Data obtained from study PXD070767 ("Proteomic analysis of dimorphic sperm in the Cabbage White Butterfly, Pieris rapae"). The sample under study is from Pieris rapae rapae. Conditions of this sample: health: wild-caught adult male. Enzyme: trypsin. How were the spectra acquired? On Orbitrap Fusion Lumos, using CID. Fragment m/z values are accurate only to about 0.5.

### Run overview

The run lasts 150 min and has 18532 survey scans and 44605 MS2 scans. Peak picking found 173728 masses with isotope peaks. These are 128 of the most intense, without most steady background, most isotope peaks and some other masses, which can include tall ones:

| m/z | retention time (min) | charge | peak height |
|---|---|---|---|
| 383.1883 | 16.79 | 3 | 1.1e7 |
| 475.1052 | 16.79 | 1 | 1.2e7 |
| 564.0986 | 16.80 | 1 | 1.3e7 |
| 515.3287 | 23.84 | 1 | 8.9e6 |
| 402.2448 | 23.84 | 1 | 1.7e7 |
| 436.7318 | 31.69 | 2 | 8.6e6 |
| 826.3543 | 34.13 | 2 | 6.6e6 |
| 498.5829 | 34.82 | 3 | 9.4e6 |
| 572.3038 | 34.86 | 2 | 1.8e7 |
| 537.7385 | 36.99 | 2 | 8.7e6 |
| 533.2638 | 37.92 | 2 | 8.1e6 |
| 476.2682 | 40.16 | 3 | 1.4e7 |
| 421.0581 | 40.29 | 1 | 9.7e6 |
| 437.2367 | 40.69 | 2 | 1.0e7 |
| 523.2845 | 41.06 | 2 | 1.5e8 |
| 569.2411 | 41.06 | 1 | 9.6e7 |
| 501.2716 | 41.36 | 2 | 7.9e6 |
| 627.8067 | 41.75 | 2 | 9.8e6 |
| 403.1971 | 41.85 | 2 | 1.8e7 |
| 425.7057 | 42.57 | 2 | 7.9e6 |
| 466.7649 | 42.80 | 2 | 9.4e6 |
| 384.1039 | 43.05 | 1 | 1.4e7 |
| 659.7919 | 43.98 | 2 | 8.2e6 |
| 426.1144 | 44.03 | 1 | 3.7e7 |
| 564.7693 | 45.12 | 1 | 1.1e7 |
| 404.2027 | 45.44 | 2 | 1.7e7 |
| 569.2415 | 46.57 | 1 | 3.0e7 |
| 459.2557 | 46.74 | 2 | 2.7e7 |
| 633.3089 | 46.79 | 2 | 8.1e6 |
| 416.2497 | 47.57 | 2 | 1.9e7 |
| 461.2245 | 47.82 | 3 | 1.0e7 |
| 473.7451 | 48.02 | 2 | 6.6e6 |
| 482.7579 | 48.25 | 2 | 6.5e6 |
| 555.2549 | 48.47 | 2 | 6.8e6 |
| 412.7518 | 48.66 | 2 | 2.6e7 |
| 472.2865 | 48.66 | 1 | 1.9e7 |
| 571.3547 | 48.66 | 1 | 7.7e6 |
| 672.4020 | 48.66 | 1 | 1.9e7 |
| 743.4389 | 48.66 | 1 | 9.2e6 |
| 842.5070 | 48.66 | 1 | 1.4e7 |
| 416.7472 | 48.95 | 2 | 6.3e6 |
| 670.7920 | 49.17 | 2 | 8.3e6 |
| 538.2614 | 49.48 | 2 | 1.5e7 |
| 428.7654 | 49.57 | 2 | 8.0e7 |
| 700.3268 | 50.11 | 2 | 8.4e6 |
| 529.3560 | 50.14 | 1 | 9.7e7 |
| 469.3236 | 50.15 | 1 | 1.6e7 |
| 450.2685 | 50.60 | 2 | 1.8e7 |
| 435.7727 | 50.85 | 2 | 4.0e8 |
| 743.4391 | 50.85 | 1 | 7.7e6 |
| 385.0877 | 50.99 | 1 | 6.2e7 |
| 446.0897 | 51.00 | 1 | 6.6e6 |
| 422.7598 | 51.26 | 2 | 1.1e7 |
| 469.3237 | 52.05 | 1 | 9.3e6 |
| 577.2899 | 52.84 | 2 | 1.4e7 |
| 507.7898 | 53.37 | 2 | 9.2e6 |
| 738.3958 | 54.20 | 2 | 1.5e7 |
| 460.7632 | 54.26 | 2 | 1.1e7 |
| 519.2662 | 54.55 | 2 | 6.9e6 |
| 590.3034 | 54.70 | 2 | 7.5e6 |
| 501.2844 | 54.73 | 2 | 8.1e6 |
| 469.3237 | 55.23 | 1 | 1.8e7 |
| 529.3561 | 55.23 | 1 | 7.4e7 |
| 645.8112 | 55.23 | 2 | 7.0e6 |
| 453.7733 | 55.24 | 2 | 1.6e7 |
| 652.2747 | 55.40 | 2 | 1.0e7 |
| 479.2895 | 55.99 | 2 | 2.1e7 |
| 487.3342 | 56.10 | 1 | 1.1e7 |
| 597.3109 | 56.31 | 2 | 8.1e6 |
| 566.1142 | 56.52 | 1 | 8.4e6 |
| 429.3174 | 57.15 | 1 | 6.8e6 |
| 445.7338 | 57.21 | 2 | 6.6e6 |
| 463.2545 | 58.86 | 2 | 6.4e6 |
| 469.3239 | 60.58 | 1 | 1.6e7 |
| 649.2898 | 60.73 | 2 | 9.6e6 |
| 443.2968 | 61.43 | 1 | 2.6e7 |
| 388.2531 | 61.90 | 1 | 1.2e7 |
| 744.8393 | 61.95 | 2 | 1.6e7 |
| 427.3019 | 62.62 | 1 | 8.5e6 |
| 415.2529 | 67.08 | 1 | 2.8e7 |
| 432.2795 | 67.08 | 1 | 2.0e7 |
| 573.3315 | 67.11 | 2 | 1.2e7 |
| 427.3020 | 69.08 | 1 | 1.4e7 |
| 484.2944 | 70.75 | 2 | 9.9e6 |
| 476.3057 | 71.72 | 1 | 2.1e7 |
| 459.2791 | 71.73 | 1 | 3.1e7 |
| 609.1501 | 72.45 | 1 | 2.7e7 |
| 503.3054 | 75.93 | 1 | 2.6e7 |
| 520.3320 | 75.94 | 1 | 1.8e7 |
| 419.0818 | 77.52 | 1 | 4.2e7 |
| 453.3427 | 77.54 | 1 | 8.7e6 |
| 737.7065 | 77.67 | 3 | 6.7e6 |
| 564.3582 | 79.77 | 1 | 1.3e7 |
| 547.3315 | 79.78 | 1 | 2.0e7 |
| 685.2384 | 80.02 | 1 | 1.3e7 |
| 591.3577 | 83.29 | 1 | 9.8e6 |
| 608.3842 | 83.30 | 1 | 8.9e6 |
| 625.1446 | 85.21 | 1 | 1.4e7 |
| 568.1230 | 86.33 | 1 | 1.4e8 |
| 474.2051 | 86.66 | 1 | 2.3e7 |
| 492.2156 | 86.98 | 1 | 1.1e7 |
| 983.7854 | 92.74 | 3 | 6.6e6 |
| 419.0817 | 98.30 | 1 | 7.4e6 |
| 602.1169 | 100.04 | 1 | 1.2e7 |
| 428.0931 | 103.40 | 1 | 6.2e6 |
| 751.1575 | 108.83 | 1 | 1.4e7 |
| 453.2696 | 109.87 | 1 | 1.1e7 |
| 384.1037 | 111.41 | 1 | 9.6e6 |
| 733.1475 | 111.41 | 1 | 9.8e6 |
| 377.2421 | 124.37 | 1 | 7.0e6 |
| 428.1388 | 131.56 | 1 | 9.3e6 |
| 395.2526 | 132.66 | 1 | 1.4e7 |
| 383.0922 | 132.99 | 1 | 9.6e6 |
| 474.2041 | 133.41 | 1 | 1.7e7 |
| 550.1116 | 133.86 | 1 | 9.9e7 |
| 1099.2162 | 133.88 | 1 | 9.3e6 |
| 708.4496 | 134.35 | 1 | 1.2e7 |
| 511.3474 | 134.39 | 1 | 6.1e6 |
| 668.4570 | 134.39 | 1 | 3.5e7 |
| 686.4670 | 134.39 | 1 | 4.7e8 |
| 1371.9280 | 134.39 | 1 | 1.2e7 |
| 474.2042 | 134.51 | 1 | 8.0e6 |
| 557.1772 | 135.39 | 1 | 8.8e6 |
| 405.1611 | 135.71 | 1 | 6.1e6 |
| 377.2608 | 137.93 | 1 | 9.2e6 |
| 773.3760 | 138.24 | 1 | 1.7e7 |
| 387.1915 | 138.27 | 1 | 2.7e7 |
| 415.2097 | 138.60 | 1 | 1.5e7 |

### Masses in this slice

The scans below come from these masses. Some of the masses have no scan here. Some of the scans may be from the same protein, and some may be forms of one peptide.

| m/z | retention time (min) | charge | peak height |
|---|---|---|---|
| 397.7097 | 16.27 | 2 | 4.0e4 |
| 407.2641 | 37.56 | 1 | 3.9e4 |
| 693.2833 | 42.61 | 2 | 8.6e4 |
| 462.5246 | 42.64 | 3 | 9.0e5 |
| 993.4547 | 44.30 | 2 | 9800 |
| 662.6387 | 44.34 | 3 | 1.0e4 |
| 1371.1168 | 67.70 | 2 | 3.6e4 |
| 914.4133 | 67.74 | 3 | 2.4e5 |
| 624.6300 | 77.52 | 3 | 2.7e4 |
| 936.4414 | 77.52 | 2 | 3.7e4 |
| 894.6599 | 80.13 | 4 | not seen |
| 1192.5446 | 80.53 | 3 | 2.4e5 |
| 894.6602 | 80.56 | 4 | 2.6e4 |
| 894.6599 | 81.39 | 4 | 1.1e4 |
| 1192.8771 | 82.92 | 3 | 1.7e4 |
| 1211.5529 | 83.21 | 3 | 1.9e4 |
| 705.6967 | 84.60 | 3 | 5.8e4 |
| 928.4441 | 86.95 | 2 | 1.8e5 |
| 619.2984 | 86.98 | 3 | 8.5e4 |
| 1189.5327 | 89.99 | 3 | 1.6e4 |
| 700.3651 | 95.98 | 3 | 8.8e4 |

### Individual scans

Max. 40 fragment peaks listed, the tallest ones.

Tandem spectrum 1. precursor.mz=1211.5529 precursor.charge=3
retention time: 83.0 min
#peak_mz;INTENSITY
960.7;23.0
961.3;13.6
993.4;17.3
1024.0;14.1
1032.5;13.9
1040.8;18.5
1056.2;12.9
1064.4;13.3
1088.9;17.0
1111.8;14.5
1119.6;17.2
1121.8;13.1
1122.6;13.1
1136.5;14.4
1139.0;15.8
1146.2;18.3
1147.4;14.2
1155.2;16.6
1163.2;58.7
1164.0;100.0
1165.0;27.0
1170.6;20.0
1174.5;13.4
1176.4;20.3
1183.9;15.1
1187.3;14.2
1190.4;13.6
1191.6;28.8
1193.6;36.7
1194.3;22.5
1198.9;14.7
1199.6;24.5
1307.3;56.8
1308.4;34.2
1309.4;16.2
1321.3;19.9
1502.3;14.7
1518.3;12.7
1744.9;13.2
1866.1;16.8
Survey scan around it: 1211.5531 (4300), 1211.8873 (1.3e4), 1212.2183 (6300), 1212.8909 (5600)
Best candidate: [Carbamidomethyl]-ILSC[Carbamidomethyl]TPYSADAAPGWAFDGSSTGQATTANSDTNLK (confidence 35%)
What each peak is:
  993.4 y20²⁺
  1032.5 b9-H2O
  1064.4 y10
  1164.0 y23²⁺
  1198.9 y24²⁺
  1307.3 b12
  1308.4 b12 iso1

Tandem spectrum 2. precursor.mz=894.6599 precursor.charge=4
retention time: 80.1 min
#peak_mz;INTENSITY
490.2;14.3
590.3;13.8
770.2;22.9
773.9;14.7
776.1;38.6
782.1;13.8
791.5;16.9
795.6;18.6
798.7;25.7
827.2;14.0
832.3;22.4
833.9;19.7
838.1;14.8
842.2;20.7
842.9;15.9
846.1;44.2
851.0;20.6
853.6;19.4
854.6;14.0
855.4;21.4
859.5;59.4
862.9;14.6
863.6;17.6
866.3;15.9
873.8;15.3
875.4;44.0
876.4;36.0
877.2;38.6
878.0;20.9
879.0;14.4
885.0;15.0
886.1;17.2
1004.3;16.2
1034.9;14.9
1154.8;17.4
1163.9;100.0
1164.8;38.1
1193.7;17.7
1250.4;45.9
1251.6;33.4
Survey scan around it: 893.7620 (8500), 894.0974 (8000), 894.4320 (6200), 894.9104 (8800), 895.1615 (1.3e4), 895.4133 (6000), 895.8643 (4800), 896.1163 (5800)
Best candidate: ILSC[Carbamidomethyl]TPYSADAAPGWAFDGSSTGQATTANSDTNLK (confidence 60%)
What each peak is:
  590.3 y5
  791.5 y7
  798.7 y16²⁺
  827.2 y17²⁺
  1034.9 b20²⁺
  1163.9 y23²⁺
  1250.4 b12
  1251.6 b12 iso1

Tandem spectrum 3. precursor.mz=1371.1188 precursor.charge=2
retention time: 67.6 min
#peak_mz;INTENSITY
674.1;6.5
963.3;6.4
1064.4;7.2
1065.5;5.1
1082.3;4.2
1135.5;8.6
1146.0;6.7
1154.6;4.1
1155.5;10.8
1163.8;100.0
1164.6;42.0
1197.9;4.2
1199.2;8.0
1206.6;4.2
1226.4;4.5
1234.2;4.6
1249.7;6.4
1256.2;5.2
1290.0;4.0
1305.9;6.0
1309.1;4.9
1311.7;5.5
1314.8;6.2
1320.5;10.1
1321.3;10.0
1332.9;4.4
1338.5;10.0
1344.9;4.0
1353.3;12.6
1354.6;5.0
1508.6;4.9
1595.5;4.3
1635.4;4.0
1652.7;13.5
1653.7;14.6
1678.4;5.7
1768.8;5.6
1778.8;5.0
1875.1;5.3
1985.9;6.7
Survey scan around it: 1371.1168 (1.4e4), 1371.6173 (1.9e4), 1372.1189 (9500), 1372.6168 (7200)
Best candidate: SADAAPGWAFDGSSTGQATTANSDTNLK (confidence 90%)
What each peak is:
  963.3 y9
  1064.4 y10
  1065.5 y10 iso1
  1135.5 y11
  1154.6 y23-H2O²⁺
  1163.8 y23²⁺
  1199.2 y24²⁺
  1320.5 y13 or b14
  1508.6 y15
  1595.5 y16
  1652.7 y17
  1653.7 y17 iso1
  1778.8 b19
  1985.9 y20

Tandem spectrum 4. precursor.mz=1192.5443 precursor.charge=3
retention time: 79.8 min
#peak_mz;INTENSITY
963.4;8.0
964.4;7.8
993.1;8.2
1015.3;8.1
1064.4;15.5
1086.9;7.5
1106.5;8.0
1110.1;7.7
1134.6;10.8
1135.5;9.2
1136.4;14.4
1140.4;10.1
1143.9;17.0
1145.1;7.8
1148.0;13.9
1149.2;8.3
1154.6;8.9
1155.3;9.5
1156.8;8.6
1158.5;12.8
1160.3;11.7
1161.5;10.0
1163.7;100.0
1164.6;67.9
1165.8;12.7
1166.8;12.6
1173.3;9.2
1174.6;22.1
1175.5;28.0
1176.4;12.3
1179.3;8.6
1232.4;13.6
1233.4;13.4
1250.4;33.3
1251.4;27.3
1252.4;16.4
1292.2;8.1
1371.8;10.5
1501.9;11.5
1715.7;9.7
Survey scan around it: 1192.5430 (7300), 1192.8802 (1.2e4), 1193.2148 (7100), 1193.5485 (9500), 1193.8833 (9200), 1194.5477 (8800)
Against scan 3, the neutral mass is about 834.39 Da heavier. Shared peaks include scan 3's y9, y10 and y23²⁺.
Best candidate: ILSC[Carbamidomethyl]TPYSADAAPGWAFDGSSTGQATTANSDTNLK (confidence 60%)
What each peak is:
  963.4 y9
  1064.4 y10
  1086.9 y21²⁺
  1148.0 b23-H2O²⁺
  1163.7 y23²⁺
  1179.3 b11
  1250.4 b12
  1251.4 b12 iso1
  1292.2 y26²⁺
  1715.7 b34²⁺

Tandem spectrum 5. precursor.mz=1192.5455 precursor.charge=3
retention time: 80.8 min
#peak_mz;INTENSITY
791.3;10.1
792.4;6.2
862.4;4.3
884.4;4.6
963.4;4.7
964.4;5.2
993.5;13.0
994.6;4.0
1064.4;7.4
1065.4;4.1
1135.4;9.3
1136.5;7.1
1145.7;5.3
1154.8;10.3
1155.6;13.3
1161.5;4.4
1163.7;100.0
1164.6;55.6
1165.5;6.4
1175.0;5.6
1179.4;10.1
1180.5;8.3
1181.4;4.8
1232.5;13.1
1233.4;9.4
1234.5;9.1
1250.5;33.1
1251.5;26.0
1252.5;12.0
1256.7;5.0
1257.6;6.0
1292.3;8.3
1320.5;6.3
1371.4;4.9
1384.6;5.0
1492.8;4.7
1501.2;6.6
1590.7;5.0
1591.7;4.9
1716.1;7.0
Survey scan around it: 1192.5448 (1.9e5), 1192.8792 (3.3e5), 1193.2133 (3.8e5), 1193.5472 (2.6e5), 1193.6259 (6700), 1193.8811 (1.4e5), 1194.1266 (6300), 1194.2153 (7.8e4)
Against scan 3, the neutral mass is about 834.39 Da heavier. The peaks in common include that scan's y9, y10, y11 and y23²⁺.
Best candidate: ILSC[Carbamidomethyl]TPYSADAAPGWAFDGSSTGQATTANSDTNLK (confidence 90%)
What each peak is:
  791.3 y7
  792.4 y7 iso1
  862.4 y8
  884.4 y18²⁺
  963.4 y9
  993.5 y20²⁺
  1064.4 y10
  1065.4 y10 iso1
  1135.4 y11
  1136.5 y11 iso1
  1161.5 b11-H2O
  1163.7 y23²⁺
  1179.4 b11
  1180.5 b11 iso1
  1232.5 b12-H2O
  1233.4 b12-H2O iso1
  1250.5 b12
  1251.5 b12 iso1
  1292.3 y26²⁺
  1320.5 y13
  1501.2 y30²⁺
  1590.7 b15
  1591.7 b15 iso1

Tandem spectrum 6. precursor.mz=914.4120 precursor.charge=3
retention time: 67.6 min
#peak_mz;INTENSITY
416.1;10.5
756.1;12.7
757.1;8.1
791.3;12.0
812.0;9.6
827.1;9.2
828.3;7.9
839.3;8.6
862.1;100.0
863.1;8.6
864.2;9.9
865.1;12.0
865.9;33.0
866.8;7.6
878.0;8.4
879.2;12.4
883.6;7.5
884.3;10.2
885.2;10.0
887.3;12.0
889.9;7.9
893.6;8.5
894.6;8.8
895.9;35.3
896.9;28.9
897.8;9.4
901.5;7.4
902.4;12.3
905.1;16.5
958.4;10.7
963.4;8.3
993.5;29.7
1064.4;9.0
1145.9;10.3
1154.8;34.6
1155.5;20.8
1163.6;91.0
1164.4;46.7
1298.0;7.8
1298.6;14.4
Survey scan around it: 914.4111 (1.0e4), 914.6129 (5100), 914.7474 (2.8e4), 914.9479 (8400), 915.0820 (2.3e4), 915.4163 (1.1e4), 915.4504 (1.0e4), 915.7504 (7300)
Same neutral mass as scan 3, in a different charge state and at about the same time. Recurring here: that scan's y9, y10 and y23²⁺.
Best candidate: SADAAPGWAFDGSSTGQATTANSDTNLK (confidence 90%)
What each peak is:
  416.1 b5
  756.1 b8
  757.1 b8 iso1
  791.3 y7
  827.1 y17²⁺ or b9
  839.3 b18²⁺
  862.1 y8
  863.1 y8 iso1
  884.3 y18²⁺
  889.9 b19²⁺
  958.4 y19²⁺
  963.4 y9
  993.5 y20²⁺
  1064.4 y10
  1163.6 y23²⁺
  1298.0 b27²⁺

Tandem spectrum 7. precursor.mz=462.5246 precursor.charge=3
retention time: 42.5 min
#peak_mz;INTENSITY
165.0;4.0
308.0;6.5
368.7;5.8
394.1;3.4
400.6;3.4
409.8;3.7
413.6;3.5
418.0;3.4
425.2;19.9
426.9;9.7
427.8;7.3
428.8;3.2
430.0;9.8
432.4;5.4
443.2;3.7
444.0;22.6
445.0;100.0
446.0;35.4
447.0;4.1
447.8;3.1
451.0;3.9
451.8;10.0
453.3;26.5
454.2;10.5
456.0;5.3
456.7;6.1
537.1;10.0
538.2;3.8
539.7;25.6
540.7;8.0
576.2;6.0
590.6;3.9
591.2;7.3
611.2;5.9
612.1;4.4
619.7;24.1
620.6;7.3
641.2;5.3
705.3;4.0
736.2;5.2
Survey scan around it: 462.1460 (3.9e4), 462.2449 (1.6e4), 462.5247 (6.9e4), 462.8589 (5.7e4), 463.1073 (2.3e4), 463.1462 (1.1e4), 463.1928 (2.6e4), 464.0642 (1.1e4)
Best candidate: FC[Carbamidomethyl]NDLC[Carbamidomethyl]EYHK (confidence 99%)
What each peak is:
  308.0 b2
  368.7 y5²⁺
  394.1 a3
  425.2 y6²⁺
  430.0 y3-NH3
  537.1 b4
  538.2 b4 iso1
  539.7 y8²⁺
  576.2 y4
  619.7 y9²⁺
  736.2 y5

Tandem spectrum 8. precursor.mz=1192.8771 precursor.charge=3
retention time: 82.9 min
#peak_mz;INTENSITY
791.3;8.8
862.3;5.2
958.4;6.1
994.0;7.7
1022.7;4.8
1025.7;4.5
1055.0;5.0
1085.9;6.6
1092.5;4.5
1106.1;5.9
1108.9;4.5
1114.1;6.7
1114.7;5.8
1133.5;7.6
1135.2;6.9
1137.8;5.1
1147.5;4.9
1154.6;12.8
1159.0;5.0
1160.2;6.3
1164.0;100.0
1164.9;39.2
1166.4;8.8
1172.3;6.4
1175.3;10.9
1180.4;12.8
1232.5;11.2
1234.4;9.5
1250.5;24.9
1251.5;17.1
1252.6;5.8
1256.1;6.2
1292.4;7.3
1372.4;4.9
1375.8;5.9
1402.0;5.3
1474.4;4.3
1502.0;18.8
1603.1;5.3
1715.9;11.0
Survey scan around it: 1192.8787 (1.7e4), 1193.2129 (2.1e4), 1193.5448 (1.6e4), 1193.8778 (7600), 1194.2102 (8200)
Best candidate: ILSC[Carbamidomethyl]TPYSADAAPGWAFDGSSTGQATTANSDTNLK as its M+1 isotope (confidence 40%); or ILSC[Carbamidomethyl]TPYSADAAPGWAFDGSSTGQ[Deamidated]ATTANSDTNLK (confidence 10%)
Deamidation and a 13C precursor both add about 1 Da.
What each peak is for the leading candidate:
  791.3 y7
  862.3 y8
  1106.1 y22-H2O²⁺
  1154.6 y23-H2O²⁺
  1164.0 y23²⁺
  1232.5 b12-H2O
  1234.4 y25²⁺
  1250.5 b12
  1251.5 b12 iso1

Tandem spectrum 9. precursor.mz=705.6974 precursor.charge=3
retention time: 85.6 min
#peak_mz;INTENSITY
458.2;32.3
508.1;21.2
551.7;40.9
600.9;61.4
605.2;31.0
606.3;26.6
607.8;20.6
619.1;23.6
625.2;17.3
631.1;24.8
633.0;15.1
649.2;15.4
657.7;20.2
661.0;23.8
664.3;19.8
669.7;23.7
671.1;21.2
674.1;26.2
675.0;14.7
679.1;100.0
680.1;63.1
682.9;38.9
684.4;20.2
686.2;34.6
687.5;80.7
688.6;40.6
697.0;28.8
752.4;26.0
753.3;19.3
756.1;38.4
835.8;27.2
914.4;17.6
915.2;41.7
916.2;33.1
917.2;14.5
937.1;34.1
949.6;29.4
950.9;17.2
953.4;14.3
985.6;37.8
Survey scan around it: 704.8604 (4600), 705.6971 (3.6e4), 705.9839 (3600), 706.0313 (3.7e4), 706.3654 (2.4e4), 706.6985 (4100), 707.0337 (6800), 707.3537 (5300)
Best candidate: LEPHVLVLAEVYM[Oxidation]GDGSAAK (confidence 90%)
What each peak is:
  458.2 y9²⁺
  508.1 y10²⁺
  551.7 b10²⁺
  600.9 b11²⁺
  605.2 y7
  607.8 y12²⁺
  625.2 y18³⁺
  664.3 y13²⁺
  752.4 y8
  756.1 b13²⁺
  914.4 b17²⁺
  915.2 y9
  937.1 y18²⁺
  949.6 b18²⁺

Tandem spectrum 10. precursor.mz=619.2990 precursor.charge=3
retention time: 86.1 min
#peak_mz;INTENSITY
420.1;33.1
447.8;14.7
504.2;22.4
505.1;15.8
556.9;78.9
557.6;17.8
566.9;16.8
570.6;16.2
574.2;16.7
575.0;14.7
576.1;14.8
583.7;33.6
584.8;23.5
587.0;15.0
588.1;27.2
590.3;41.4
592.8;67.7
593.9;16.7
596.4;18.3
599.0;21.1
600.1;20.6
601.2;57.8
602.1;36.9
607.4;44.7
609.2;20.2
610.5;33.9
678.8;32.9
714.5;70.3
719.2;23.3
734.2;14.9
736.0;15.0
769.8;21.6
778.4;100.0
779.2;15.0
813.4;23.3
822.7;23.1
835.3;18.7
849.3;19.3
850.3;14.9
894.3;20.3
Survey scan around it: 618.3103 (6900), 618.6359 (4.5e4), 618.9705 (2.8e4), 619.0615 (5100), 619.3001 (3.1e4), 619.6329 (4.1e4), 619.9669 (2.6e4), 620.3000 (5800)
Best candidate: VLATYC[Carbamidomethyl]WIDGSGINMR (confidence 99%)
What each peak is:
  420.1 y3
  504.2 b8²⁺
  590.3 y5 or b10²⁺
  719.2 b13²⁺
  734.2 y7
  849.3 y8
  894.3 b7

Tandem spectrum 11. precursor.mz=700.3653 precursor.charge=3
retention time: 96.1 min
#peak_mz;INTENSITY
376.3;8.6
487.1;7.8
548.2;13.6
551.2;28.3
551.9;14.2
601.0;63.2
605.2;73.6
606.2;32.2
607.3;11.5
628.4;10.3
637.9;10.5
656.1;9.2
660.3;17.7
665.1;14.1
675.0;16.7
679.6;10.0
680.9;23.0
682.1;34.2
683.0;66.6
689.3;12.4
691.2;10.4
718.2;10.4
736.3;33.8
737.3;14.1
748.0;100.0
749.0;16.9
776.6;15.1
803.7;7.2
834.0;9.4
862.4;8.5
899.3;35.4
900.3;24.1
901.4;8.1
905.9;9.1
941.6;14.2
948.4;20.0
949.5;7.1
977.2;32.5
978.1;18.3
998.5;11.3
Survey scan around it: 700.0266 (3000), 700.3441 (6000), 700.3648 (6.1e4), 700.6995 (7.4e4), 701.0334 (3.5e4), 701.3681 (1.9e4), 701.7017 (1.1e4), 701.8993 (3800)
Compared with scan 9, the neutral mass is about 16.00 Da lighter. The peaks in common include scan 9's b10²⁺, b11²⁺ and y7. Shifted by that mass, divided by the ion's charge: scan 9's b13²⁺ to 748.0, b17²⁺ to 905.9, b18²⁺ to 941.6, y8 to 736.3, y9 to 899.3.
Best candidate: LEPHVLVLAEVYMGDGSAAK (confidence 99%)
What each peak is:
  487.1 b9²⁺
  548.2 y6
  551.2 b10²⁺
  601.0 b11²⁺
  605.2 y7
  606.2 y7 iso1
  682.1 b12²⁺
  689.3 b6
  718.2 y8-H2O
  736.3 y8
  737.3 y8 iso1
  748.0 b13²⁺
  776.6 b14²⁺
  834.0 b15²⁺
  862.4 b16²⁺
  899.3 y9
  900.3 y9 iso1
  905.9 b17²⁺
  941.6 b18²⁺
  977.2 b19²⁺
  998.5 y10

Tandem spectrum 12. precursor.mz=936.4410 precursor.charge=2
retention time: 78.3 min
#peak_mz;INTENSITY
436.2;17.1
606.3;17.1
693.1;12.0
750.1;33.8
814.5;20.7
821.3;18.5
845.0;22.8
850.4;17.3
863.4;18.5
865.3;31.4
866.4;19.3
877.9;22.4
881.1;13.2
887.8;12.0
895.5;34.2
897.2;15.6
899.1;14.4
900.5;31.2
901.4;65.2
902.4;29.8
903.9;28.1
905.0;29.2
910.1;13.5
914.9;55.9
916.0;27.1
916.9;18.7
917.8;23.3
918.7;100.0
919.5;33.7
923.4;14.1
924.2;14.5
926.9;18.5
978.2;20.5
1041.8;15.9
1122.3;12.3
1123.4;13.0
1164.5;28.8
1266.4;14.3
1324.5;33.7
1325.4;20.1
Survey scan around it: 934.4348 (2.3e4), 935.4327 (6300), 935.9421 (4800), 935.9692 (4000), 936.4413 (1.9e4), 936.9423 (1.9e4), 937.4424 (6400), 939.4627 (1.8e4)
Compared with scan 10, this peptide measures about 15.99 Da heavier. Shifted by that mass: that scan's y3 to 436.2, y7 to 750.1, y8 to 865.3.
Best candidate: VLATYC[Carbamidomethyl]WIDGSGINM[Oxidation]R (confidence 99%)
What each peak is:
  436.2 y3
  606.3 y5
  693.1 y6
  750.1 y7
  865.3 y8
  978.2 y9
  1122.3 b9
  1164.5 y10
  1266.4 b11
  1324.5 y11
  1325.4 y11 iso1

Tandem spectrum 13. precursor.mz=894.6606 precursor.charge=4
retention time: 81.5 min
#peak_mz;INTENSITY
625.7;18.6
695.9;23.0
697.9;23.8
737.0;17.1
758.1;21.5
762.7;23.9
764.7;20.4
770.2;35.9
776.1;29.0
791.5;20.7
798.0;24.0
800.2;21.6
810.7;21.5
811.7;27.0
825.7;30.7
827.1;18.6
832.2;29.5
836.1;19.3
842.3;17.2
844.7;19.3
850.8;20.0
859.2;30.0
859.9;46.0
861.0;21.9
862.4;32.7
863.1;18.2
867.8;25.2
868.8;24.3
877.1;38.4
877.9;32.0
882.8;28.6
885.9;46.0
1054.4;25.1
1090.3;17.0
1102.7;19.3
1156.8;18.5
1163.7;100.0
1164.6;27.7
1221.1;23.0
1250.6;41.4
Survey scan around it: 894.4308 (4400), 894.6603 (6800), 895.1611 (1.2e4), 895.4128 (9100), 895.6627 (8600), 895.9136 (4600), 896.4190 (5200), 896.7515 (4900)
The same neutral mass as scan 5, in a different charge state. Shared peaks include that scan's b12, y7, y8 and y23²⁺.
Best candidate: ILSC[Carbamidomethyl]TPYSADAAPGWAFDGSSTGQATTANSDTNLK (confidence 60%)
What each peak is:
  791.5 y7
  827.1 y17²⁺
  862.4 y8
  1163.7 y23²⁺
  1221.1 b24²⁺
  1250.6 b12

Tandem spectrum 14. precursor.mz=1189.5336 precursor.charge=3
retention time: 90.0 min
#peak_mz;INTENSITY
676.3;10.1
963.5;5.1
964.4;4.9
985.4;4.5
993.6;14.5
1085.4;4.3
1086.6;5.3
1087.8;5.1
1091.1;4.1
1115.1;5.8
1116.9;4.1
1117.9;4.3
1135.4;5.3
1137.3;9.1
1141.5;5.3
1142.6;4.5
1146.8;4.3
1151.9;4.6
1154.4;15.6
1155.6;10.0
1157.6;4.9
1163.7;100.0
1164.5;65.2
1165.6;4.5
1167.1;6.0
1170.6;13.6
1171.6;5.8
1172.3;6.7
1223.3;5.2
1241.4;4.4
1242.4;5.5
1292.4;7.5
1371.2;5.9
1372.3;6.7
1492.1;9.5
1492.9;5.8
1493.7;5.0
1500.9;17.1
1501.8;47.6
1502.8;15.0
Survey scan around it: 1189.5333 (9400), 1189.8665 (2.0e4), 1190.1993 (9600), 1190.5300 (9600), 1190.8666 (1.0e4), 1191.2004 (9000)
Best candidate: ILSC[Trioxidation]TPYSADAAPGWAFDGSSTGQATTANSDTNLK (confidence 35%)
What each peak is:
  963.5 y9
  993.6 y20²⁺
  1086.6 y21²⁺
  1135.4 y11
  1154.4 y23-H2O²⁺
  1163.7 y23²⁺
  1170.6 b11
  1171.6 b11 iso1
  1241.4 b12
  1292.4 y26²⁺
  1371.2 y28²⁺
  1492.1 y30-H2O²⁺
  1500.9 y30²⁺

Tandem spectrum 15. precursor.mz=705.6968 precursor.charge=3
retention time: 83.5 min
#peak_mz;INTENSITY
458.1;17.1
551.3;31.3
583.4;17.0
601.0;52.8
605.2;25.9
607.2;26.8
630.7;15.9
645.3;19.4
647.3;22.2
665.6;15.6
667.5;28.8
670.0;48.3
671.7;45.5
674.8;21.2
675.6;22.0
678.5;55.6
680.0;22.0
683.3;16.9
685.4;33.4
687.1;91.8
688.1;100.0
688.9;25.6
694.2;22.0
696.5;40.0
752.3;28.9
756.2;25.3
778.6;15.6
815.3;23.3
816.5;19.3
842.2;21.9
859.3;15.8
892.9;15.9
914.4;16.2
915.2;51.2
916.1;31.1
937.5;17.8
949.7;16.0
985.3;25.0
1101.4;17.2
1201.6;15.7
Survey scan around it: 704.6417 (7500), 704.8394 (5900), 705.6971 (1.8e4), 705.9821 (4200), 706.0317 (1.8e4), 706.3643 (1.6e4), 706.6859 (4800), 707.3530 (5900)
The same precursor as scan 9, but 2 min earlier. The peaks in common include scan 9's b11²⁺, b13²⁺, b17²⁺, b18²⁺, y7, y8, y9 and y9²⁺.
Best candidate: LEPHVLVLAEVYM[Oxidation]GDGSAAK (confidence 90%)
What each peak is:
  458.1 y9²⁺
  551.3 b10²⁺
  601.0 b11²⁺
  605.2 y7
  752.3 y8
  756.2 b13²⁺
  842.2 b15²⁺
  914.4 b17²⁺
  915.2 y9
  916.1 y9 iso1
  949.7 b18²⁺
  985.3 b19²⁺
  1101.4 b10

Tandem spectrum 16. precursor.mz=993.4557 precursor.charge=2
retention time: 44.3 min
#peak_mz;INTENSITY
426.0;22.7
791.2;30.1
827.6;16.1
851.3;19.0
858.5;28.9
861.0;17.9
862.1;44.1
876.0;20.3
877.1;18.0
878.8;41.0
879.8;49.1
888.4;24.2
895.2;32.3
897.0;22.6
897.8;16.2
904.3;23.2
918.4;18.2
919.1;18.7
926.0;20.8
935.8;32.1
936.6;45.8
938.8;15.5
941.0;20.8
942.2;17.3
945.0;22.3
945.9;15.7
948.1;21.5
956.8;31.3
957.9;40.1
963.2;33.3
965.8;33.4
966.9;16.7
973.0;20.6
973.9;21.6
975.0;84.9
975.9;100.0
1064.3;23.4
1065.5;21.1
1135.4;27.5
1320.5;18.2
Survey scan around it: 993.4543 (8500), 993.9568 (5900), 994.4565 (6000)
Relative to scan 6, this peptide measures about 755.32 Da lighter. Shared peaks include scan 6's y7, y8, y9 and y10.
Best candidate: AFDGSSTGQATTANSDTNLK (confidence 90%)
What each peak is:
  791.2 y7
  851.3 b9
  862.1 y8
  957.9 y19²⁺
  963.2 y9
  1064.3 y10
  1135.4 y11
  1320.5 y13

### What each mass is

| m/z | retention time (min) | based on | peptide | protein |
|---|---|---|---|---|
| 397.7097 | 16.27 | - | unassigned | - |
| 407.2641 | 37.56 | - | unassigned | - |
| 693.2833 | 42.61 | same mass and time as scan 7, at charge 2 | FC[Carbamidomethyl]NDLC[Carbamidomethyl]EYHK | glutamine synthetase (A0A821Y623) |
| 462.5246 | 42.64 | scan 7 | FC[Carbamidomethyl]NDLC[Carbamidomethyl]EYHK | glutamine synthetase (A0A821Y623) |
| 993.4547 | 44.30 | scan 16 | AFDGSSTGQATTANSDTNLK | glutamine synthetase (A0A821Y623) |
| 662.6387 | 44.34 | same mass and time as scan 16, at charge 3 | AFDGSSTGQATTANSDTNLK | glutamine synthetase (A0A821Y623) |
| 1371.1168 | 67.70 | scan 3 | SADAAPGWAFDGSSTGQATTANSDTNLK | glutamine synthetase (A0A821Y623) |
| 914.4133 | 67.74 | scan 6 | SADAAPGWAFDGSSTGQATTANSDTNLK | glutamine synthetase (A0A821Y623) |
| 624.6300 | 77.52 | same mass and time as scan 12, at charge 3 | VLATYC[Carbamidomethyl]WIDGSGINM[Oxidation]R | glutamine synthetase (A0A821Y623) |
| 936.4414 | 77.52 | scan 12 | VLATYC[Carbamidomethyl]WIDGSGINM[Oxidation]R | glutamine synthetase (A0A821Y623) |
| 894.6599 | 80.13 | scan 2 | ILSC[Carbamidomethyl]TPYSADAAPGWAFDGSSTGQATTANSDTNLK (uncertain) | glutamine synthetase (A0A821Y623), if the peptide is right |
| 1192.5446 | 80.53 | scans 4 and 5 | ILSC[Carbamidomethyl]TPYSADAAPGWAFDGSSTGQATTANSDTNLK | glutamine synthetase (A0A821Y623) |
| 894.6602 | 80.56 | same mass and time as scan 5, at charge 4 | ILSC[Carbamidomethyl]TPYSADAAPGWAFDGSSTGQATTANSDTNLK | glutamine synthetase (A0A821Y623) |
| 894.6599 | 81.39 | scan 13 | ILSC[Carbamidomethyl]TPYSADAAPGWAFDGSSTGQATTANSDTNLK (uncertain) | glutamine synthetase (A0A821Y623), if the peptide is right |
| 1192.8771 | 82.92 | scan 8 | ILSC[Carbamidomethyl]TPYSADAAPGWAFDGSSTGQATTANSDTNLK as its M+1 isotope (only a guess) | glutamine synthetase (A0A821Y623), if the peptide is right |
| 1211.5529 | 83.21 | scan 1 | [Carbamidomethyl]-ILSC[Carbamidomethyl]TPYSADAAPGWAFDGSSTGQATTANSDTNLK (only a guess) | glutamine synthetase (A0A821Y623), if the peptide is right |
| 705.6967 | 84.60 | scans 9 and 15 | LEPHVLVLAEVYM[Oxidation]GDGSAAK | glutamine synthetase (A0A821Y623) |
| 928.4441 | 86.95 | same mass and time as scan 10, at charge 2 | VLATYC[Carbamidomethyl]WIDGSGINMR | glutamine synthetase (A0A821Y623) |
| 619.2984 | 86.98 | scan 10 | VLATYC[Carbamidomethyl]WIDGSGINMR | glutamine synthetase (A0A821Y623) |
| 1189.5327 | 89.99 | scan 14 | ILSC[Trioxidation]TPYSADAAPGWAFDGSSTGQATTANSDTNLK (only a guess) | glutamine synthetase (A0A821Y623), if the peptide is right |
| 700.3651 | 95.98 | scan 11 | LEPHVLVLAEVYMGDGSAAK | glutamine synthetase (A0A821Y623) |

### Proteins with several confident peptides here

- Scans 3, 5, 6, 7, 9, 10, 11, 12, 15 and 16: 6 peptides of glutamine synthetase (PMACD_LOCUS16520, A0A821Y623, Pieris macdunnoughi). These scans cover residues 55-70, 75-109, 120-139 and 145-154 of its 405 residues. Scans 1, 2, 4, 8, 13 and 14 may belong here too.